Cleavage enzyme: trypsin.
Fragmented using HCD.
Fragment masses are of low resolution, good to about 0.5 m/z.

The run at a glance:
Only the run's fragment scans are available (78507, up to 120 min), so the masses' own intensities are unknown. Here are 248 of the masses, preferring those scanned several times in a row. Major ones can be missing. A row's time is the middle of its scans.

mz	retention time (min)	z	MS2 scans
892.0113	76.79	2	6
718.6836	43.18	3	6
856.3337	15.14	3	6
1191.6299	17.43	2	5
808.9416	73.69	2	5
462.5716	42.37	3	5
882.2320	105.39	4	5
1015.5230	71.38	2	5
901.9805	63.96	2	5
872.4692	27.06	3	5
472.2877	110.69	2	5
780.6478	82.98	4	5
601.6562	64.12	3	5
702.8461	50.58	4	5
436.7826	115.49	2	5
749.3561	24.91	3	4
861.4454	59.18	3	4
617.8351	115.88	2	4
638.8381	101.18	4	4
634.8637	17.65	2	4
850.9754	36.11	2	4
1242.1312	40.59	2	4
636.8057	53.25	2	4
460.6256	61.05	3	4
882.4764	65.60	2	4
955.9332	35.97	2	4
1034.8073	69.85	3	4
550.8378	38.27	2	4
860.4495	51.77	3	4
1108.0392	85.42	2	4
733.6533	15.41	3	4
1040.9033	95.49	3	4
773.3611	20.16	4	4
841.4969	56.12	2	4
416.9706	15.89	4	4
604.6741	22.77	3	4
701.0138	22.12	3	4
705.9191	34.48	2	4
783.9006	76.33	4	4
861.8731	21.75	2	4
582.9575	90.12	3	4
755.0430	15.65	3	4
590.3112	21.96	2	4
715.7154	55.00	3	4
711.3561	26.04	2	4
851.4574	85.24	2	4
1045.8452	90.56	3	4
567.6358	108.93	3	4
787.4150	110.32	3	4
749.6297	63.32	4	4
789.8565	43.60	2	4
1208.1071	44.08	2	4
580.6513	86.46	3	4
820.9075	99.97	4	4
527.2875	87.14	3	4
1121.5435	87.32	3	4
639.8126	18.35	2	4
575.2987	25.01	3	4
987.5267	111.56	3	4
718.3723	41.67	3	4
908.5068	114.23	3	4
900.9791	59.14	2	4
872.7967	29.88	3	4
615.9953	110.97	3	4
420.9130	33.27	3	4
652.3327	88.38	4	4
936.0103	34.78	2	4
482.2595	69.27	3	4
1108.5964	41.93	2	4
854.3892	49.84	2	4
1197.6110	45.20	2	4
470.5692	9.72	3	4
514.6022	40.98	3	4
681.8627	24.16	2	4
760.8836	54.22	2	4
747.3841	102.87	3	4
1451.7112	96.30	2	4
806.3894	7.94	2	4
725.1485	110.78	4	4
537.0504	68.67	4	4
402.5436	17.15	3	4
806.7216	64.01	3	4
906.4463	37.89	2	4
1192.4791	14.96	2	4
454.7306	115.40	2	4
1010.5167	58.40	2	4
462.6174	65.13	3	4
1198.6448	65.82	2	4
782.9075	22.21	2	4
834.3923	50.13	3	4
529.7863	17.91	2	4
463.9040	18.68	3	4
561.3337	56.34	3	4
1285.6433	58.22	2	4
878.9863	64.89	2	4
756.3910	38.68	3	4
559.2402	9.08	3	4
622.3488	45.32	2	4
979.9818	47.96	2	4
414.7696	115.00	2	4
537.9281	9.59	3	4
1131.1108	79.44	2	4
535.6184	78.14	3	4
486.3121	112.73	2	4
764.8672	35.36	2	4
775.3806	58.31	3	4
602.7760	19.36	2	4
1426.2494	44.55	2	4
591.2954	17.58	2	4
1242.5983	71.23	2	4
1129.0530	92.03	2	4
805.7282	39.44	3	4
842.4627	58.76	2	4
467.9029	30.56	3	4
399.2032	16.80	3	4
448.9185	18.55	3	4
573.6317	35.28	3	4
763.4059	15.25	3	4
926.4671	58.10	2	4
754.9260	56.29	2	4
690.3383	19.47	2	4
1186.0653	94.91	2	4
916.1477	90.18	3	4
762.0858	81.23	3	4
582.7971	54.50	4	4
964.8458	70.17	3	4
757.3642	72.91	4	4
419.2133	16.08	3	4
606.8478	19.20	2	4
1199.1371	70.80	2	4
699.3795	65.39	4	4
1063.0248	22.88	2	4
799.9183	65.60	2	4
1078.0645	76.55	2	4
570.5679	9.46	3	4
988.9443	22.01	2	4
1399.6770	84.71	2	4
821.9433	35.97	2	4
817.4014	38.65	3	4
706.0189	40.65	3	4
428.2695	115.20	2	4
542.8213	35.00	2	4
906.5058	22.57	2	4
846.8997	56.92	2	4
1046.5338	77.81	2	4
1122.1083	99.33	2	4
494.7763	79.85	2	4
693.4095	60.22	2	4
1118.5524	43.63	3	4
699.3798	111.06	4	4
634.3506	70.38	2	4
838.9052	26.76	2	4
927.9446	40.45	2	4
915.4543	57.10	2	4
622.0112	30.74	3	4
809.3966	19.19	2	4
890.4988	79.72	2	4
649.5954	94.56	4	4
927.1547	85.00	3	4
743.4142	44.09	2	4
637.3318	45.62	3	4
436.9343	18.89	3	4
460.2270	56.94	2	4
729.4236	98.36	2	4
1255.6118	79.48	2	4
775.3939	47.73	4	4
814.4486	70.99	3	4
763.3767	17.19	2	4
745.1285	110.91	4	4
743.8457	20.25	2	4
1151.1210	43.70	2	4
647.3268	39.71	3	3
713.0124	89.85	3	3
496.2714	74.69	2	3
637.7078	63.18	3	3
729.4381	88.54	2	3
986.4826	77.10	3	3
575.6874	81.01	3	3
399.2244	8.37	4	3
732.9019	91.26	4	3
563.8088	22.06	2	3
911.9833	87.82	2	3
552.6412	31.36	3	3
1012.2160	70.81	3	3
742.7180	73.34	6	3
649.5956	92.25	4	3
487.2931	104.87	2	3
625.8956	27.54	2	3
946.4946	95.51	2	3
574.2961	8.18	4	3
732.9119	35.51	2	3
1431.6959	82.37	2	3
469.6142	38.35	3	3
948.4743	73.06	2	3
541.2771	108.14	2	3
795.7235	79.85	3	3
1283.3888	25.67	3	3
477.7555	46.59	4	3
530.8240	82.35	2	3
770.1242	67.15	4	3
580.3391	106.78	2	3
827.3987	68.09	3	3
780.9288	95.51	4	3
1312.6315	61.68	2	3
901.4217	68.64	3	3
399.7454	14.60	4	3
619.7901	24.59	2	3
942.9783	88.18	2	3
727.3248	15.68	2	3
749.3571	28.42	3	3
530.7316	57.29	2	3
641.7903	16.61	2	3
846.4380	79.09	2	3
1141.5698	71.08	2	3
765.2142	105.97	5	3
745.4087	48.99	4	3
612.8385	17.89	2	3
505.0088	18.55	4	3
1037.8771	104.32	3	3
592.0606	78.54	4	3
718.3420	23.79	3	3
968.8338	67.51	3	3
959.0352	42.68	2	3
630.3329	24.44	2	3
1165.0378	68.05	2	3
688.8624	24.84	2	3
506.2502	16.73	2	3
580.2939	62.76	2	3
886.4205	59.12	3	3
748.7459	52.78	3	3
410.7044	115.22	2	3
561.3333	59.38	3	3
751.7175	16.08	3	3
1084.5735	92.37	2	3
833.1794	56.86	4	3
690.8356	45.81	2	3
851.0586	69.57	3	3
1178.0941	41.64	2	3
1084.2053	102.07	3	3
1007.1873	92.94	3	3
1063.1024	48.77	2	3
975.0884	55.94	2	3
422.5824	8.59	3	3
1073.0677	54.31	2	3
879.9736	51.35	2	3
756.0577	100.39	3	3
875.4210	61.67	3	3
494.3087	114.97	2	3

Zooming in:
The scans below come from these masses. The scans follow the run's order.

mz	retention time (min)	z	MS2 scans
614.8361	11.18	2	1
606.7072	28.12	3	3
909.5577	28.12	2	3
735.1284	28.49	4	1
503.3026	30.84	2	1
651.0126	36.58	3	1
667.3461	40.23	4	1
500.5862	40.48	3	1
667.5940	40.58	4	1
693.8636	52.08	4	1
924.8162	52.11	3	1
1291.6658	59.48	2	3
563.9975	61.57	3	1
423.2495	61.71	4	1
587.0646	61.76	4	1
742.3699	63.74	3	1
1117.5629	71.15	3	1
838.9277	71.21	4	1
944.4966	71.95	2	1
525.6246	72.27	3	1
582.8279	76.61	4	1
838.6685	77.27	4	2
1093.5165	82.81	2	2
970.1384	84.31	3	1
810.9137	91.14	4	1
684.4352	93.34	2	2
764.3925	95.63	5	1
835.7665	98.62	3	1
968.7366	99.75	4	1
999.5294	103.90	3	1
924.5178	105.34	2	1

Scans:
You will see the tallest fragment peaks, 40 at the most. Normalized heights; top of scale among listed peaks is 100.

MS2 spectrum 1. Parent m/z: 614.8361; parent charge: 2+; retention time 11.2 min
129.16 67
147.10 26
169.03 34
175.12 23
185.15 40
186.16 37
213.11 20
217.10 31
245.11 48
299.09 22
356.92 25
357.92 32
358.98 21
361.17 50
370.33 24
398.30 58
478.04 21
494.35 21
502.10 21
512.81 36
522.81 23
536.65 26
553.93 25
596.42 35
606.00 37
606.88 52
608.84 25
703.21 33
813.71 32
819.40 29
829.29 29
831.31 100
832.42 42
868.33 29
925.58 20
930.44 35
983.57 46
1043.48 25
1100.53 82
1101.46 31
Best hit: KGLVQINN(+0.98)GER (98%)
Assignments: 169.03 = b2-NH3+; 175.12 = y1+; 299.09 = b3+; 361.17 = y3+; 370.33 = a4+; 398.30 = b4+; 606.00 = precursor-H2O++; 703.21 = y6+; 831.31 = y7+; 832.42 = y7+ 13C; 868.33 = b8+; 925.58 = b9+; 930.44 = y8+; 1043.48 = y9+; 1100.53 = y10+; 1101.46 = y10+ 13C

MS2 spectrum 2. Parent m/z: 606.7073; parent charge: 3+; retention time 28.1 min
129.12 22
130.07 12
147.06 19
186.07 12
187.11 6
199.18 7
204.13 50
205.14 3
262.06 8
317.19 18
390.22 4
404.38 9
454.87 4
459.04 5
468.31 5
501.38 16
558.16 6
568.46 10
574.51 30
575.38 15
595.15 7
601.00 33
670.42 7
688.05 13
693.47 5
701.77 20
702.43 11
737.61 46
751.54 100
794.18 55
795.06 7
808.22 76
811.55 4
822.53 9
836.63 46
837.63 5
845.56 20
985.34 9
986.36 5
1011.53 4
Best hit: SIRVTIHTARPGIVIGK (99%)
Assignments: 129.12 = y1-H2O+; 147.06 = y1+; 186.07 = y2-H2O+; 204.13 = y2+; 317.19 = y3+; 404.38 = b7++; 454.87 = b8++; 468.31 = b13+++; 501.38 = b14+++; 558.16 = b16+++; 568.46 = b10++ or y6-H2O+; 574.51 = y11++; 601.00 = precursor-H2O+++; 670.42 = b6+; 701.77 = b13++; 751.54 = b14++; 808.22 = b15++; 822.53 = y8-NH3+; 836.63 = b16++; 1011.53 = y10+

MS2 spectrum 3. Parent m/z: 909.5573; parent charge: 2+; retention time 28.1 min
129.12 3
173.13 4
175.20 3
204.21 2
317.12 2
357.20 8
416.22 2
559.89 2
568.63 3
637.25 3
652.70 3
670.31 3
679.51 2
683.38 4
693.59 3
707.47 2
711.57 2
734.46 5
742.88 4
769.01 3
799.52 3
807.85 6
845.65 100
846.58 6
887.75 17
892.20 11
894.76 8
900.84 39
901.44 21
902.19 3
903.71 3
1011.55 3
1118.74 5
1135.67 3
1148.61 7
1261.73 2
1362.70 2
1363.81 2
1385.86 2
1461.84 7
The same neutral mass as scan 2, in a different charge state and at about the same time. Recurring here: scan 2's b6+, y2+, y3+ and y10+.
Best hit: SIRVTIHTARPGIVIGK (99%)
Assignments: 129.12 = y1-H2O+; 173.13 = a2+; 204.21 = y2+; 317.12 = y3+; 357.20 = b3+; 416.22 = y4+; 670.31 = b6+; 683.38 = y7+; 900.84 = precursor-H2O++; 901.44 = precursor-NH3++; 1011.55 = y10+; 1135.67 = b10+; 1148.61 = y11+; 1461.84 = y14+

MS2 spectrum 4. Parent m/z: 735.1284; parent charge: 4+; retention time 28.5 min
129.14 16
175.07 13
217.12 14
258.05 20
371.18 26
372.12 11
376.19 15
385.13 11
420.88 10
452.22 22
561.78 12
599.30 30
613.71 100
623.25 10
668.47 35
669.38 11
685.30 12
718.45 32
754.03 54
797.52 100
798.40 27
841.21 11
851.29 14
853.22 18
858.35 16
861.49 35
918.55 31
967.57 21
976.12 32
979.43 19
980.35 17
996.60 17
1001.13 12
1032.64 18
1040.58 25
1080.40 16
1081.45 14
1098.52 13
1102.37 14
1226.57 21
Best hit: HSQVFSTAEDNQSAVTIHVLQGERKR (99%)
Assignments: 175.07 = y1+; 452.22 = b4+; 561.78 = y9++; 599.30 = b5+; 718.45 = y12++; 754.03 = y13++; 797.52 = y14++; 858.35 = b8+; 861.49 = y15++; 918.55 = y16++; 976.12 = y17++; 1040.58 = y18++; 1102.37 = b10+

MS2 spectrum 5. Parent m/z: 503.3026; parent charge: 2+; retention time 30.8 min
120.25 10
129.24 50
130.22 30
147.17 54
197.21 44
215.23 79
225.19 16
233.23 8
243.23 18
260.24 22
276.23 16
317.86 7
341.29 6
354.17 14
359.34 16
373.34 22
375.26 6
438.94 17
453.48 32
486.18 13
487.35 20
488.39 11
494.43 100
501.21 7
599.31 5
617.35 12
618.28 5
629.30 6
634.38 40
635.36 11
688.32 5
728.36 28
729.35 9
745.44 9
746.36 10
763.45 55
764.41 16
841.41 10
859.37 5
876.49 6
Best hit: ELEFKVIK (99%)
Assignments: 120.25 = immonium F; 129.24 = y1-H2O+; 147.17 = y1+; 215.23 = a2+; 225.19 = b2-H2O+; 243.23 = b2+; 260.24 = y2+; 317.86 = y5++; 341.29 = y3-H2O+; 354.17 = b3-H2O+; 359.34 = y3+; 438.94 = y7++; 487.35 = y4+; 494.43 = precursor-H2O++; 501.21 = b4-H2O+; 617.35 = y5-NH3+; 618.28 = y5-NH3+ 13C; 629.30 = b5-H2O+; 634.38 = y5+; 635.36 = y5+ 13C; 728.36 = b6-H2O+; 745.44 = y6-H2O+; 746.36 = b6+; 763.45 = y6+; 764.41 = y6+ 13C; 841.41 = b7-H2O+; 859.37 = b7+; 876.49 = y7+

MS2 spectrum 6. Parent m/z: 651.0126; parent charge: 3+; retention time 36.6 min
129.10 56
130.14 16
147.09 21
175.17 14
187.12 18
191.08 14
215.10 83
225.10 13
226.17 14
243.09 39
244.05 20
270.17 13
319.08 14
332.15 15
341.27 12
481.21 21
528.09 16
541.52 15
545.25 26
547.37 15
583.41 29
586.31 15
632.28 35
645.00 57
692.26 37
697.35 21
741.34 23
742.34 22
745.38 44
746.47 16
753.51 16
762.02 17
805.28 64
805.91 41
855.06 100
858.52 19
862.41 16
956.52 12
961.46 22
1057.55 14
Best hit: EIVSELNK(+43.01)HIIGQDNAK (80%); or anything else (20%)
Assignments: 129.10 = y1-H2O+; 147.09 = y1+; 215.10 = a2+; 225.10 = b2-H2O+; 243.09 = b2+; 332.15 = y3+; 547.37 = b9++; 632.28 = y6+; 645.00 = precursor-H2O+++; 697.35 = y12++; 745.38 = y7+; 746.47 = y7+ 13C; 762.02 = y13++; 805.28 = y14++; 855.06 = y15++; 858.52 = y8+ or b15-H2O++; 956.52 = b8+

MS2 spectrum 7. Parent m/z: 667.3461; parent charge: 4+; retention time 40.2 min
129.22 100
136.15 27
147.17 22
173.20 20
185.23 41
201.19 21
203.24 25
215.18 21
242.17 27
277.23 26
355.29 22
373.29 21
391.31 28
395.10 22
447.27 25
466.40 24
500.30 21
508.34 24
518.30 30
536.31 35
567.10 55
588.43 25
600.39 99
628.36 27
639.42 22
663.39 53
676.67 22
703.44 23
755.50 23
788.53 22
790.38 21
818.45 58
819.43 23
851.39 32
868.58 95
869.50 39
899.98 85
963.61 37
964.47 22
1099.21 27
Best hit: KVLESAIANAEHNDGADIDDLKVTK (90%)
Assignments: 129.22 = y1-H2O+; 147.17 = y1+; 466.40 = y8++; 588.43 = y5+; 628.36 = b6+; 703.44 = y6+; 818.45 = y7+; 819.43 = y7+ 13C; 868.58 = b17++; 963.61 = y18++; 1099.21 = y21++

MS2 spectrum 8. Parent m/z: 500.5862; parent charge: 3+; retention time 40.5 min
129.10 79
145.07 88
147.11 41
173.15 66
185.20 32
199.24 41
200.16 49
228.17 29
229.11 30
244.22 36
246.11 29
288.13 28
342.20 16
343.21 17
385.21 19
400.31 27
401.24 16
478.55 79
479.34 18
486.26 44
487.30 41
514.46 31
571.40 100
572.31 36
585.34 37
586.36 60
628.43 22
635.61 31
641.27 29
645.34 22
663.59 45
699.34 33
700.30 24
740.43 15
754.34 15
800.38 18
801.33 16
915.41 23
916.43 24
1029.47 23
Best hit: MPLENLEEEGLPK selected as M+1 (85%); or MPLEN(+0.98)LEEEGLPK (10%)
The 1 Da shift has two readings: isotope or deamidation.
Assignments for the leading candidate: 129.10 = y1-H2O+; 147.11 = y1+; 229.11 = b2+; 244.22 = y2+; 342.20 = b3+; 478.55 = b8++; 585.34 = b5+; 628.43 = b11++; 635.61 = y11++

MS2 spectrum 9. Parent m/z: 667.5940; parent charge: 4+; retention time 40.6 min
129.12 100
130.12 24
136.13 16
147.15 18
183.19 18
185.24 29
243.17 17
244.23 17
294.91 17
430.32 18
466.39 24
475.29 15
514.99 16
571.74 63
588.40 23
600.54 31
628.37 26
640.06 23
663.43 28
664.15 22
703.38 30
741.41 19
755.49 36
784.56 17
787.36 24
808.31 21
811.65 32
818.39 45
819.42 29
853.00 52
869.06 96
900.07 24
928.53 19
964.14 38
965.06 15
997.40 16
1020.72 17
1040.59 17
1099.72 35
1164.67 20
Relative to scan 7, this peptide measures about 0.99 Da heavier. Recurring here: scan 7's b6+, b17++, y1+, y5+, y6+, y7+ and y8++.
Best hit: KVLESAIANAEHN(+0.98)DGADIDDLKVTK (50%); or KVLESAIAN(+0.98)AEHNDGADIDDLKVTK (40%)
Localization is not certain.
Assignments for the leading candidate: 129.12 = y1-H2O+; 147.15 = y1+; 294.91 = y5++; 466.39 = y8++; 475.29 = y4+; 588.40 = y5+; 628.37 = b6+; 663.43 = precursor-H2O++++; 703.38 = y6+; 741.41 = b7+; 784.56 = a8+; 811.65 = b16++; 818.39 = y7+; 819.42 = y7+ 13C; 869.06 = b17++; 928.53 = y17++; 964.14 = y18++; 997.40 = b10+; 1020.72 = y19++; 1040.59 = b20++; 1099.72 = y21++

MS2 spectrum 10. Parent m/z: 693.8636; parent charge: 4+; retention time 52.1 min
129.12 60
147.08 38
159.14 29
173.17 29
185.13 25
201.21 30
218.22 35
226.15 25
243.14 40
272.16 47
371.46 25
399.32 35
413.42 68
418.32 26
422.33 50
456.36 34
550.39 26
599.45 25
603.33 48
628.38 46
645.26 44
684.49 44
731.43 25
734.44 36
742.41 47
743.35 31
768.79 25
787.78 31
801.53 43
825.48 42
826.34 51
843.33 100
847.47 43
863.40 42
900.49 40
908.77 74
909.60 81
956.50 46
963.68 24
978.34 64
Best hit: LRETQNTLNQLNKQIDEMNASIAK (99%)
Assignments: 129.12 = y1-H2O+; 147.08 = y1+; 218.22 = y2+; 399.32 = b3+; 418.32 = y4+; 422.33 = b7++; 603.33 = y6+; 628.38 = b5+; 731.43 = y13++; 734.44 = y7+; 742.41 = b6+; 768.79 = b13-H2O++ or b13-NH3++; 787.78 = y14++; 843.33 = b7+; 863.40 = y8+; 908.77 = y16++; 956.50 = b8+; 978.34 = y9+

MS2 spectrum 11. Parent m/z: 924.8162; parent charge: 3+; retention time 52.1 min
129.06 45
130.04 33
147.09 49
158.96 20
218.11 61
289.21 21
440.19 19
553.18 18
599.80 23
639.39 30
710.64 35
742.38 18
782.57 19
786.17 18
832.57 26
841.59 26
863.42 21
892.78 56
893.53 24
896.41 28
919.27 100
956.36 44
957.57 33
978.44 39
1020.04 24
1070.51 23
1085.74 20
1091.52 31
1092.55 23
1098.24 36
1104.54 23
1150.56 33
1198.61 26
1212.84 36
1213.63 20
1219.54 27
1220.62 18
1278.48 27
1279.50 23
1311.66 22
The same neutral mass as scan 10, in a different charge state and at about the same time. Shared peaks include that scan's b6+, b8+, y1+, y2+, y8+ and y9+.
Best hit: LRETQNTLNQLNKQIDEMNASIAK (99%)
Assignments: 129.06 = y1-H2O+; 147.09 = y1+; 218.11 = y2+; 599.80 = b10++; 742.38 = b6+; 832.57 = b14-H2O++; 841.59 = b14++; 863.42 = y8+; 956.36 = b8+; 978.44 = y9+; 1020.04 = b17++; 1070.51 = b9+; 1085.74 = b18++; 1091.52 = y10+; 1092.55 = y10+ 13C; 1198.61 = b10+; 1219.54 = y11+; 1220.62 = y11+ 13C; 1278.48 = b22++; 1311.66 = b11+

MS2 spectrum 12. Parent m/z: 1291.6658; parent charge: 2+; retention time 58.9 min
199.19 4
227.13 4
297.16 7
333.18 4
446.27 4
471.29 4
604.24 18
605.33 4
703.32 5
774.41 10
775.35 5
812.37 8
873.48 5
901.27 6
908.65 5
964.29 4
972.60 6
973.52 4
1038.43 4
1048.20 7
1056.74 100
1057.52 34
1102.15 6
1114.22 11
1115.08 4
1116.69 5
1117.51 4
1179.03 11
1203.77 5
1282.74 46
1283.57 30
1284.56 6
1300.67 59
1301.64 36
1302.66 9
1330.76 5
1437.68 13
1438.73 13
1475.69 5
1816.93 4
Best hit: IIEDPAQSSGFHPSGSVVAVGTLTGR (99%)
Assignments: 199.19 = a2+; 227.13 = b2+; 333.18 = y3+; 446.27 = y4+; 471.29 = b4+; 604.24 = y6+; 605.33 = y6+ 13C; 703.32 = y7+; 774.41 = y8+; 775.35 = y8+ 13C; 812.37 = y17-H2O++; 873.48 = y9+; 908.65 = y19++; 972.60 = y10+; 973.52 = y10+ 13C; 1056.74 = y22++; 1114.22 = y23++; 1116.69 = y12+; 1179.03 = y24++; 1203.77 = y13+; 1282.74 = precursor-H2O++; 1300.67 = y14+; 1301.64 = y14+ 13C; 1437.68 = y15+; 1438.73 = a14+

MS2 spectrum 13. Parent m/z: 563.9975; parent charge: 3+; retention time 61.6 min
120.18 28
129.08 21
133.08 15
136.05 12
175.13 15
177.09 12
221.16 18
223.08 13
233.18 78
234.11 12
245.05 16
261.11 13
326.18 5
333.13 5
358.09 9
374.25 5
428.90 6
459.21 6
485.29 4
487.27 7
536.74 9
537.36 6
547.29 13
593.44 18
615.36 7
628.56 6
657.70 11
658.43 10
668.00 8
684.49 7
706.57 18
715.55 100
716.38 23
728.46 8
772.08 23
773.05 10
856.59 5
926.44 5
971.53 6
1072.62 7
Best hit: FIDELTDKLKLNLK (99%)
Assignments: 120.18 = immonium F; 129.08 = y1-H2O+; 233.18 = a2+; 261.11 = b2+; 358.09 = b3-H2O+; 374.25 = y3+; 428.90 = y7++; 536.74 = y9++; 593.44 = y10++ or b10-H2O++; 615.36 = y5+; 657.70 = y11++; 706.57 = y12-H2O++; 715.55 = y12++; 728.46 = y6+; 772.08 = y13++; 856.59 = y7+; 971.53 = y8+; 1072.62 = y9+

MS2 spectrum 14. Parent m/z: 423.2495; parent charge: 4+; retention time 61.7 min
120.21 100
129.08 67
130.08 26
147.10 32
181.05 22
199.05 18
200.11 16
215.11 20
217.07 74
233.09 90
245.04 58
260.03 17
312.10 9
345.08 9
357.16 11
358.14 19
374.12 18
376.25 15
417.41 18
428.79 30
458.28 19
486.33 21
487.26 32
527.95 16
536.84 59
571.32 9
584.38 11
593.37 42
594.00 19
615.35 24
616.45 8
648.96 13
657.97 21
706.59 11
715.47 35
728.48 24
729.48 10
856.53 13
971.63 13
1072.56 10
The same neutral mass as scan 13, in a different charge state and at about the same time. The peaks in common include scan 13's y6+, y7+, y7++, y8+, y9+, y9++, y11++ and y12++.
Best hit: FIDELTDKLKLNLK (99%)
Assignments: 120.21 = immonium F; 129.08 = y1-H2O+; 147.10 = y1+; 233.09 = a2+; 260.03 = y2+; 357.16 = y3-NH3+; 358.14 = b3-H2O+; 374.12 = y3+; 376.25 = b3+; 428.79 = y7++; 486.33 = y8++; 487.26 = y4+; 527.95 = y9-H2O++; 536.84 = y9++; 584.38 = y10-H2O++; 593.37 = y10++; 615.35 = y5+; 616.45 = y5+ 13C; 648.96 = y11-H2O++; 657.97 = y11++; 715.47 = y12++; 728.48 = y6+; 729.48 = y6+ 13C; 856.53 = y7+; 971.63 = y8+; 1072.56 = y9+

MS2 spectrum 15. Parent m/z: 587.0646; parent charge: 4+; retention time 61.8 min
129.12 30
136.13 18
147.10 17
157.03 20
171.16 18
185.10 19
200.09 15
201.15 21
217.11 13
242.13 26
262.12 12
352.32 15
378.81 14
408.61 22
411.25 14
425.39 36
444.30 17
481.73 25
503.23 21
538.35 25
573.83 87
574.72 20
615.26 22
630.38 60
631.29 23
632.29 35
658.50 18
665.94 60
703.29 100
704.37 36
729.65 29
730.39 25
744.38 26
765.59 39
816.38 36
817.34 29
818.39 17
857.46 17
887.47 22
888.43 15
Best hit: HSFNEPHILAIAQAIAEERAK (99%)
Assignments: 129.12 = y1-H2O+; 147.10 = y1+; 200.09 = y2-H2O+; 352.32 = y6++; 425.39 = b7++; 444.30 = y8++ or b12+++; 481.73 = b8++; 503.23 = y4+; 538.35 = b9++; 573.83 = b10++; 630.38 = b11++; 632.29 = y5+; 665.94 = b12++; 703.29 = y6+; 704.37 = y6+ 13C; 765.59 = b14++; 816.38 = y7+; 887.47 = y8+; 888.43 = y8+ 13C

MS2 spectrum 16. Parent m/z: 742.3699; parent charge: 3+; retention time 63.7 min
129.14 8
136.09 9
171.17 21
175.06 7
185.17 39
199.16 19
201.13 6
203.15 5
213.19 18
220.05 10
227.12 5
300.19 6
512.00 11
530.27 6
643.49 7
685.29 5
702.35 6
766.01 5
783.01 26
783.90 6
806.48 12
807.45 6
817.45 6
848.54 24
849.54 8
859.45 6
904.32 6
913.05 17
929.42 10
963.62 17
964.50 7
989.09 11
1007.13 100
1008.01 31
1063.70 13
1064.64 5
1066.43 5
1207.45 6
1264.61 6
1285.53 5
Best hit: VLSTEMPERNFDYLLNQR (99%)
Assignments: 136.09 = immonium Y; 175.06 = y1+; 185.17 = a2+; 201.13 = b4++; 213.19 = b2+; 300.19 = b3+; 643.49 = y5+; 783.01 = y12++ or b13-H2O++; 806.48 = y6+; 807.45 = y6+ 13C; 848.54 = y13++ or b14++; 859.45 = a8+; 913.05 = y14++; 963.62 = y15++; 1007.13 = y16++; 1063.70 = y17++

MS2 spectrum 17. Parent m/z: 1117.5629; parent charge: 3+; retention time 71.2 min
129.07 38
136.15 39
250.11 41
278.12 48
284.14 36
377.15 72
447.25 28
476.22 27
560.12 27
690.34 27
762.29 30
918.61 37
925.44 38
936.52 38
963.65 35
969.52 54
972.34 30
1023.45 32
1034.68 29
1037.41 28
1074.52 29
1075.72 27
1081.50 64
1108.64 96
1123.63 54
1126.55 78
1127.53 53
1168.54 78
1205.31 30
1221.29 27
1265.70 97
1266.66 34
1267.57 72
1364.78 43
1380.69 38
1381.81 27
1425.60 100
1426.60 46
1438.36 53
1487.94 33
Best hit: NYVVYETTRNGQPWYVLVSGVYASKEEAK (90%)
Assignments: 129.07 = y1-H2O+; 136.15 = immonium Y; 250.11 = a2+; 278.12 = b2+; 377.15 = b3+; 476.22 = y4+ or b4+; 762.29 = y7+; 925.44 = y8+; 936.52 = b15++; 963.65 = y17++; 1081.50 = y10+; 1126.55 = b9+; 1127.53 = b9+ 13C; 1168.54 = y11+; 1267.57 = y12+; 1380.69 = y13+; 1381.81 = y13+ 13C; 1425.60 = b12+; 1426.60 = b12+ 13C; 1438.36 = y25++ or b25++; 1487.94 = y26++

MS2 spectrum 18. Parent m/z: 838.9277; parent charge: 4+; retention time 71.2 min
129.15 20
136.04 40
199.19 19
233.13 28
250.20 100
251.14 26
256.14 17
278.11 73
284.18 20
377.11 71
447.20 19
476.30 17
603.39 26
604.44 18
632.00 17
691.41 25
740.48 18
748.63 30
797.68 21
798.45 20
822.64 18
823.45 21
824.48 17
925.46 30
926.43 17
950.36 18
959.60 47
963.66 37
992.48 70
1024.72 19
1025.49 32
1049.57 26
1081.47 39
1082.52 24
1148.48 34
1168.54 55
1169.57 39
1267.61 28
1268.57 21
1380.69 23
Best hit: NYVVYETTRNGQPWYVLVSGVYASKEEAK selected as M+2 (90%); or NYVVYETTRN(+0.98)GQPWYVLVSGVYASKEEAK selected as M+1 (10%)
The 1 Da shift has two readings: isotope or deamidation.
Assignments for the leading candidate: 129.15 = y1-H2O+; 136.04 = immonium Y; 250.20 = a2+; 278.11 = b2+; 377.11 = b3+; 476.30 = b4+ or y4+; 691.41 = y6+; 740.48 = y14++; 925.46 = y8+; 926.43 = y8+ 13C; 959.60 = y25+++ or b25+++; 963.66 = y17++; 992.48 = y26+++; 1025.49 = y27+++; 1081.47 = y10+; 1082.52 = y10+ 13C; 1168.54 = y11+; 1169.57 = y11+ 13C; 1267.61 = y12+; 1268.57 = y12+ 13C; 1380.69 = y13+

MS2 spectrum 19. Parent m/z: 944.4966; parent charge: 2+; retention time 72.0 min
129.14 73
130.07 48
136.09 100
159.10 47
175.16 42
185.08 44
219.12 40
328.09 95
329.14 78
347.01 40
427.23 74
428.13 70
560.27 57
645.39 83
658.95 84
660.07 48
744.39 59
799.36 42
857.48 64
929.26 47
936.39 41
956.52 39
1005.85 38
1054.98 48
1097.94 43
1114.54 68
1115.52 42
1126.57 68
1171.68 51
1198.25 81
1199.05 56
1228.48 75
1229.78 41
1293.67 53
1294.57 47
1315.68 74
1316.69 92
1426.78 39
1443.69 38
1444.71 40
Best hit: (+42.01)-SESVQSNSAVLVHFTLK (99%)
Assignments: 129.14 = y1-H2O+; 328.09 = b3-H2O+; 427.23 = b4-H2O+; 645.39 = y5+; 744.39 = y6+; 857.48 = y7+; 956.52 = y8+; 1114.54 = y10+; 1115.52 = y10+ 13C; 1228.48 = y11+; 1315.68 = y12+; 1443.69 = y13+; 1444.71 = y13+ 13C

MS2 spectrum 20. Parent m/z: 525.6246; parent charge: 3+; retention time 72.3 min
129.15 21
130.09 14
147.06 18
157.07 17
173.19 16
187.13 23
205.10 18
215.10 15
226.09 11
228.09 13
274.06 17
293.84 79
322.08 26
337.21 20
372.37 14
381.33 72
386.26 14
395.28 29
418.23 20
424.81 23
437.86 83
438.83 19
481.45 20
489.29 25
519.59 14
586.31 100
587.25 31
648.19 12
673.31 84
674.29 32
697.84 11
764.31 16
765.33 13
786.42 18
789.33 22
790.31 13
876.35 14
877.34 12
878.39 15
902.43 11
Best hit: (+43.01)-MFKPELLSPAGTLK (50%); or MFK(+43.01)PELLSPAGTLK (20%); or anything else (30%)
Localization is not certain.
Assignments for the leading candidate: 129.15 = y1-H2O+; 147.06 = y1+; 274.06 = b4++; 293.84 = y6++; 322.08 = b2+; 337.21 = y7++; 395.28 = b6++; 418.23 = y4+; 489.29 = y5+; 519.59 = precursor-H2O+++; 586.31 = y6+; 587.25 = y6+ 13C; 673.31 = y7+; 674.29 = y7+ 13C; 786.42 = y8+; 789.33 = b6+; 790.31 = b6+ 13C; 902.43 = b7+

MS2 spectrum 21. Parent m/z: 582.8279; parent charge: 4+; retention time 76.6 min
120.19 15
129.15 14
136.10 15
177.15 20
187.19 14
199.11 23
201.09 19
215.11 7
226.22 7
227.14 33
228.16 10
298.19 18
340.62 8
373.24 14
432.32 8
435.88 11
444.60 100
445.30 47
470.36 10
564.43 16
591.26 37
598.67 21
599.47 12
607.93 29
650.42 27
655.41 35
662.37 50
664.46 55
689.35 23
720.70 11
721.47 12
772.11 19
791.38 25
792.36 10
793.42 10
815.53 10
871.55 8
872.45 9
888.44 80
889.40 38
Best hit: VRLEKGESVESLIPEAFAVVR (99%)
Assignments: 120.19 = immonium F; 187.19 = y3++; 373.24 = y3+; 564.43 = b10++; 591.26 = y5+; 607.93 = b11++; 655.41 = b12-H2O++ or a6+; 662.37 = y6+; 664.46 = b12++; 791.38 = y7+; 792.36 = y7+ 13C; 888.44 = y8+; 889.40 = y8+ 13C

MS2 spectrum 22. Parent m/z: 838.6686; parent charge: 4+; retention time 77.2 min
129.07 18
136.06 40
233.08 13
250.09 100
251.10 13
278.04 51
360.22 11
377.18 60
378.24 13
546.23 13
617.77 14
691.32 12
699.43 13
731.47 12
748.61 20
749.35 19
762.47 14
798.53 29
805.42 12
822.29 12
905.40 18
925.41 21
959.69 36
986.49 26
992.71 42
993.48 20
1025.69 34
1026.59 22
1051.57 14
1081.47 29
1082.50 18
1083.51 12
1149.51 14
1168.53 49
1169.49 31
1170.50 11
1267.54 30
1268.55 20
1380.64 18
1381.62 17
Against scan 17, this peptide measures about 0.98 Da heavier. The peaks in common include scan 17's b2+, b3+, y8+, y10+, y11+, y12+ and y13+.
Best hit: NYVVYETTRN(+0.98)GQPWYVLVSGVYASKEEAK (65%); or NYVVYETTRNGQ(+0.98)PWYVLVSGVYASKEEAK (5%); or anything else (30%)
Localization is not certain.
Assignments for the leading candidate: 129.07 = y1-H2O+; 136.06 = immonium Y; 250.09 = a2+; 278.04 = b2+; 377.18 = b3+; 378.24 = b3+ 13C; 691.32 = y6+; 731.47 = y14-H2O++; 762.47 = b13++ or y7+; 905.40 = y24+++; 925.41 = y8+; 959.69 = y25+++ or b25+++; 986.49 = b16++; 992.71 = y26+++; 1025.69 = y27+++; 1081.47 = y10+; 1082.50 = y10+ 13C; 1168.53 = y11+; 1169.49 = y11+ 13C; 1267.54 = y12+; 1268.55 = y12+ 13C; 1380.64 = y13+; 1381.62 = y13+ 13C

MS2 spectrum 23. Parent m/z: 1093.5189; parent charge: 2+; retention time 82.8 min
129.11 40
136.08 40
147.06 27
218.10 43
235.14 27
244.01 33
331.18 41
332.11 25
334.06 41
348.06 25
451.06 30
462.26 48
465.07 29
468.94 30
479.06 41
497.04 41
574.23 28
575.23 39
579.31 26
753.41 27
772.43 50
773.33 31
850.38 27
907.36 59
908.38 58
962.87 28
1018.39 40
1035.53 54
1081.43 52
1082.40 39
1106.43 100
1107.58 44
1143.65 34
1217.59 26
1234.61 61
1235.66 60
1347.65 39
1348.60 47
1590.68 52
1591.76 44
Best hit: MDSYVDQLQAQGGSMIMLAK (99%)
Assignments: 129.11 = y1-H2O+; 136.08 = immonium Y; 147.06 = y1+; 218.10 = y2+; 331.18 = y3+; 334.06 = b3+; 462.26 = y4+; 479.06 = b4-H2O+; 497.04 = b4+; 575.23 = y5+; 850.38 = y8+; 907.36 = y9+; 1035.53 = y10+; 1106.43 = y11+; 1107.58 = y11+ 13C; 1217.59 = y12-NH3+; 1234.61 = y12+; 1235.66 = y12+ 13C; 1347.65 = y13+; 1590.68 = y15+; 1591.76 = y15+ 13C

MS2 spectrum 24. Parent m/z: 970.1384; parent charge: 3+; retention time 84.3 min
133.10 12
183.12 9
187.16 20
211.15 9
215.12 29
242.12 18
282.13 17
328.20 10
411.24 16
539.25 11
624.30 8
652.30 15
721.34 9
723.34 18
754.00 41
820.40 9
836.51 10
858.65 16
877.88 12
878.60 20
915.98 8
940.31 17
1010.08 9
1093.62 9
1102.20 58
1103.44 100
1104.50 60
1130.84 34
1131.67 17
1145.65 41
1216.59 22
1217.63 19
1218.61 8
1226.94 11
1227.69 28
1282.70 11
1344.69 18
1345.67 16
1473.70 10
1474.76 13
Best hit: TLLQYSPSSTN(+0.98)SQPWHFIVASTEEGK (65%); or TLLQYSPSSTNSQ(+0.98)PWHFIVASTEEGK (20%); or anything else (15%)
Localization is not certain.
Assignments for the leading candidate: 187.16 = a2+ or y2-NH3+; 215.12 = b2+; 282.13 = y5++; 328.20 = b3+; 721.34 = y7+; 820.40 = y8+; 858.65 = y15++; 915.98 = y16++; 1010.08 = y18++; 1102.20 = y20++; 1145.65 = y21++; 1226.94 = y22++

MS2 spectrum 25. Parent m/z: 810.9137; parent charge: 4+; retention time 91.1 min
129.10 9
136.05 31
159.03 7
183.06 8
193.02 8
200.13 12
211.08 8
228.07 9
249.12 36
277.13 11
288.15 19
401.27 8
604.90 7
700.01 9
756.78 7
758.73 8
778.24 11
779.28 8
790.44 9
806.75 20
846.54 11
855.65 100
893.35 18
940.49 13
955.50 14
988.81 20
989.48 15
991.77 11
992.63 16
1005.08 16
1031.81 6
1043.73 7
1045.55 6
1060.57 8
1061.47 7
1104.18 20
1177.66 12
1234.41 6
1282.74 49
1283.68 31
Best hit: LYTGEIPLFSHYQIESQIESAFQREVR (90%)
Assignments: 136.05 = immonium Y; 249.12 = a2+; 277.13 = b2+; 806.75 = precursor-H2O++++; 846.54 = y14++; 855.65 = y21+++; 893.35 = y22+++; 955.50 = y24+++; 988.81 = y25+++; 991.77 = y16++; 992.63 = y8+; 1104.18 = y18++; 1177.66 = y19++; 1282.74 = y21++

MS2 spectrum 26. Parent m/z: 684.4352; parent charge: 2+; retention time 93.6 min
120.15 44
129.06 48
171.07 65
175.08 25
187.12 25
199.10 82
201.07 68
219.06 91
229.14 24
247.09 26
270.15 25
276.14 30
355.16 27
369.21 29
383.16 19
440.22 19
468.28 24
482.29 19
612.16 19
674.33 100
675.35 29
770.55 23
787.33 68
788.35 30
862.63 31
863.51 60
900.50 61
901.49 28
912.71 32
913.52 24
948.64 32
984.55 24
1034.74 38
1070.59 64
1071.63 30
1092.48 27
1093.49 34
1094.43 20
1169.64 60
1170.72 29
Best hit: VVVGLLLGEVIRT (99%)
Assignments: 120.15 = y1+; 171.07 = a2+; 199.10 = b2+; 270.15 = a3+; 276.14 = y2+; 355.16 = b4+; 440.22 = a5+; 468.28 = b5+; 674.33 = y6+; 787.33 = y7+; 788.35 = y7+ 13C; 900.50 = y8+; 901.49 = y8+ 13C; 1070.59 = y10+; 1071.63 = y10+ 13C; 1169.64 = y11+; 1170.72 = y11+ 13C

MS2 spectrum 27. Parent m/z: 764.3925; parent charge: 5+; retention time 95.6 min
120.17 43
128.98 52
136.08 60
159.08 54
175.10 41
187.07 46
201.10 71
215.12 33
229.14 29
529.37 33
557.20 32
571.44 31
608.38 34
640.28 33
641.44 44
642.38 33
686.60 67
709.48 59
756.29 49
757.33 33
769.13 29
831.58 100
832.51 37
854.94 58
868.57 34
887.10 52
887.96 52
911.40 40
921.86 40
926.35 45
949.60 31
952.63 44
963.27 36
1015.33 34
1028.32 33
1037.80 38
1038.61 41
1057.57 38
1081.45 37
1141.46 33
Best hit: DLEKWQNNLLPSRQFGFIVLTTSAGIMDHEEAR selected as M+2 (90%)
Assignments: 120.17 = immonium F; 159.08 = immonium W; 175.10 = y1+; 201.10 = a2+; 229.14 = b2+; 529.37 = y9++; 571.44 = b9++; 608.38 = y11++; 641.44 = y5+; 709.48 = y13++; 756.29 = y6+; 854.94 = y23+++; 1028.32 = b8+; 1037.80 = b17++; 1057.57 = y9+; 1141.46 = b9+

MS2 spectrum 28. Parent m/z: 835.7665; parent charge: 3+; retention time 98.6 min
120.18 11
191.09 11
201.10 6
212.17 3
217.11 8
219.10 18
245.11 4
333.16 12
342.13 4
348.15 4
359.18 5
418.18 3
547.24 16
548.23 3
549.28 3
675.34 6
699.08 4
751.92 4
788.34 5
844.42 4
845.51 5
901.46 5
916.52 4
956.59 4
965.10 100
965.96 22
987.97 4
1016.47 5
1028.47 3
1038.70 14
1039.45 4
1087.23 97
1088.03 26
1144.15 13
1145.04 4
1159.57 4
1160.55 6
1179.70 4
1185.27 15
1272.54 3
Best hit: FANPFPAAVRGFVDDIIQPSSTR (99%)
Assignments: 120.18 = immonium F; 191.09 = a2+; 201.10 = b2-H2O+; 219.10 = b2+; 333.16 = b3+; 547.24 = y5+; 548.23 = y5+ 13C; 675.34 = y6+; 845.51 = y15++; 901.46 = y8+; 965.10 = y18++; 1016.47 = y9+; 1028.47 = b19++; 1038.70 = y19++; 1087.23 = y20++; 1144.15 = y21++; 1179.70 = y22++

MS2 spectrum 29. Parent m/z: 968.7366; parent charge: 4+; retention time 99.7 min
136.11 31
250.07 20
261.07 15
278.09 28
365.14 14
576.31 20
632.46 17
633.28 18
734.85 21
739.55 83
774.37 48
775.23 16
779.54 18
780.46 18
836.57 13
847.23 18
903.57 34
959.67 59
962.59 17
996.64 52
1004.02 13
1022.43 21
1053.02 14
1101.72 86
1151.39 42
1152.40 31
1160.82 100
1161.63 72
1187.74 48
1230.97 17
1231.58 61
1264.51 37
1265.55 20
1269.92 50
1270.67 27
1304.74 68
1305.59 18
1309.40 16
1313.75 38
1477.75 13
Best hit: FLRTPEYDELFSGDPIWATESIGGMGLDGRTLVTK (90%)
Assignments: 136.11 = immonium Y; 261.07 = b2+; 576.31 = b9++; 633.28 = b10++; 734.85 = y21+++; 774.37 = y7+; 775.23 = y7+ 13C; 903.57 = y18++; 996.64 = y19++; 1022.43 = b8+; 1053.02 = y20++; 1101.72 = y21++; 1151.39 = b9+; 1152.40 = b9+ 13C; 1187.74 = y23++; 1231.58 = y24++; 1264.51 = b10+; 1265.55 = b10+ 13C; 1304.74 = y25++ or y13+

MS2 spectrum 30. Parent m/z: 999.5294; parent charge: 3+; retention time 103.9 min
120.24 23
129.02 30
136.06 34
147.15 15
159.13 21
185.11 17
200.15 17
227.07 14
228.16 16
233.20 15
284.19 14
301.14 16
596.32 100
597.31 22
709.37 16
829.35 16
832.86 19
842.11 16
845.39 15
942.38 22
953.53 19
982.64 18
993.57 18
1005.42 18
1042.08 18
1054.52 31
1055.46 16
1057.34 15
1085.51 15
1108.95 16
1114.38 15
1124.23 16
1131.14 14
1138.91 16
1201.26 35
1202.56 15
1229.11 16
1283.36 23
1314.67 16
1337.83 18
Best hit: YHASAAVEIGNVAQVTALFTDELPPAALK (90%)
Assignments: 129.02 = y1-H2O+; 136.06 = immonium Y; 147.15 = y1+; 301.14 = b2+ or b6++; 596.32 = y6+; 597.31 = y6+ 13C; 709.37 = y7+; 829.35 = b8+; 832.86 = b17-H2O++; 842.11 = b17++; 942.38 = b9+; 953.53 = y9+; 993.57 = precursor-H2O+++; 1054.52 = y10+; 1055.46 = y10+ 13C; 1085.51 = a11+; 1201.26 = b23++; 1314.67 = y12+

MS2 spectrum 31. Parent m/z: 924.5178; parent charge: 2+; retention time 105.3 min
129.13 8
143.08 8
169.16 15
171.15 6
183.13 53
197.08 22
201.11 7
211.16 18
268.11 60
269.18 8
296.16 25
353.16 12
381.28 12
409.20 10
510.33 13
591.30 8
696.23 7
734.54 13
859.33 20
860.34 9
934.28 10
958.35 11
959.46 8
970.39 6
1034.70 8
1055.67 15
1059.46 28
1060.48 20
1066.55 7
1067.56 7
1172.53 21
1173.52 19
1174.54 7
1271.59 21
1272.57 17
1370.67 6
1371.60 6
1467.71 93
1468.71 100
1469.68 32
Best hit: GLPIPVVITVYADRSFT (99%)
Assignments: 143.08 = a2+; 171.15 = b2+; 268.11 = b3+; 353.16 = a4+; 381.28 = b4+; 510.33 = y4+; 696.23 = y6+; 734.54 = y13++; 859.33 = y7+; 860.34 = y7+ 13C; 958.35 = y8+; 959.46 = y8+ 13C; 1059.46 = y9+; 1060.48 = y9+ 13C; 1172.53 = y10+; 1173.52 = y10+ 13C; 1271.59 = y11+; 1272.57 = y11+ 13C; 1370.67 = y12+; 1371.60 = y12+ 13C; 1467.71 = y13+; 1468.71 = y13+ 13C

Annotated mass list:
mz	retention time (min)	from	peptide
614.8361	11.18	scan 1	KGLVQINN(+0.98)GER
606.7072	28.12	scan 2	SIRVTIHTARPGIVIGK
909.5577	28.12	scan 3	SIRVTIHTARPGIVIGK
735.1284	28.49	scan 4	HSQVFSTAEDNQSAVTIHVLQGERKR
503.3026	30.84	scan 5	ELEFKVIK
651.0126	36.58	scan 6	EIVSELNK(+43.01)HIIGQDNAK (uncertain)
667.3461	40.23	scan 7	KVLESAIANAEHNDGADIDDLKVTK
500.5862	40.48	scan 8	MPLENLEEEGLPK selected as M+1
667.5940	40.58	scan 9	KVLESAIANAEHN(+0.98)DGADIDDLKVTK (site uncertain)
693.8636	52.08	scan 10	LRETQNTLNQLNKQIDEMNASIAK
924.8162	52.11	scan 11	LRETQNTLNQLNKQIDEMNASIAK
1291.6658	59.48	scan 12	IIEDPAQSSGFHPSGSVVAVGTLTGR
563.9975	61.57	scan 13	FIDELTDKLKLNLK
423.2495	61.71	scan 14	FIDELTDKLKLNLK
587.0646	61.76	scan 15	HSFNEPHILAIAQAIAEERAK
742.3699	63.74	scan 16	VLSTEMPERNFDYLLNQR
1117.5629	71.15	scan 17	NYVVYETTRNGQPWYVLVSGVYASKEEAK
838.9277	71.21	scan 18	NYVVYETTRNGQPWYVLVSGVYASKEEAK selected as M+2
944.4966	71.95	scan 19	(+42.01)-SESVQSNSAVLVHFTLK
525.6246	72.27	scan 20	(+43.01)-MFKPELLSPAGTLK (uncertain)
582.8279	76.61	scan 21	VRLEKGESVESLIPEAFAVVR
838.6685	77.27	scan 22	NYVVYETTRN(+0.98)GQPWYVLVSGVYASKEEAK (uncertain)
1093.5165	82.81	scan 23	MDSYVDQLQAQGGSMIMLAK
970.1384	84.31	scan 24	TLLQYSPSSTN(+0.98)SQPWHFIVASTEEGK (site uncertain)
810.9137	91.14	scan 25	LYTGEIPLFSHYQIESQIESAFQREVR
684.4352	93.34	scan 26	VVVGLLLGEVIRT
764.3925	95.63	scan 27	DLEKWQNNLLPSRQFGFIVLTTSAGIMDHEEAR selected as M+2
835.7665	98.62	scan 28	FANPFPAAVRGFVDDIIQPSSTR
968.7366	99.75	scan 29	FLRTPEYDELFSGDPIWATESIGGMGLDGRTLVTK
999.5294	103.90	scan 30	YHASAAVEIGNVAQVTALFTDELPPAALK
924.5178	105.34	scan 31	GLPIPVVITVYADRSFT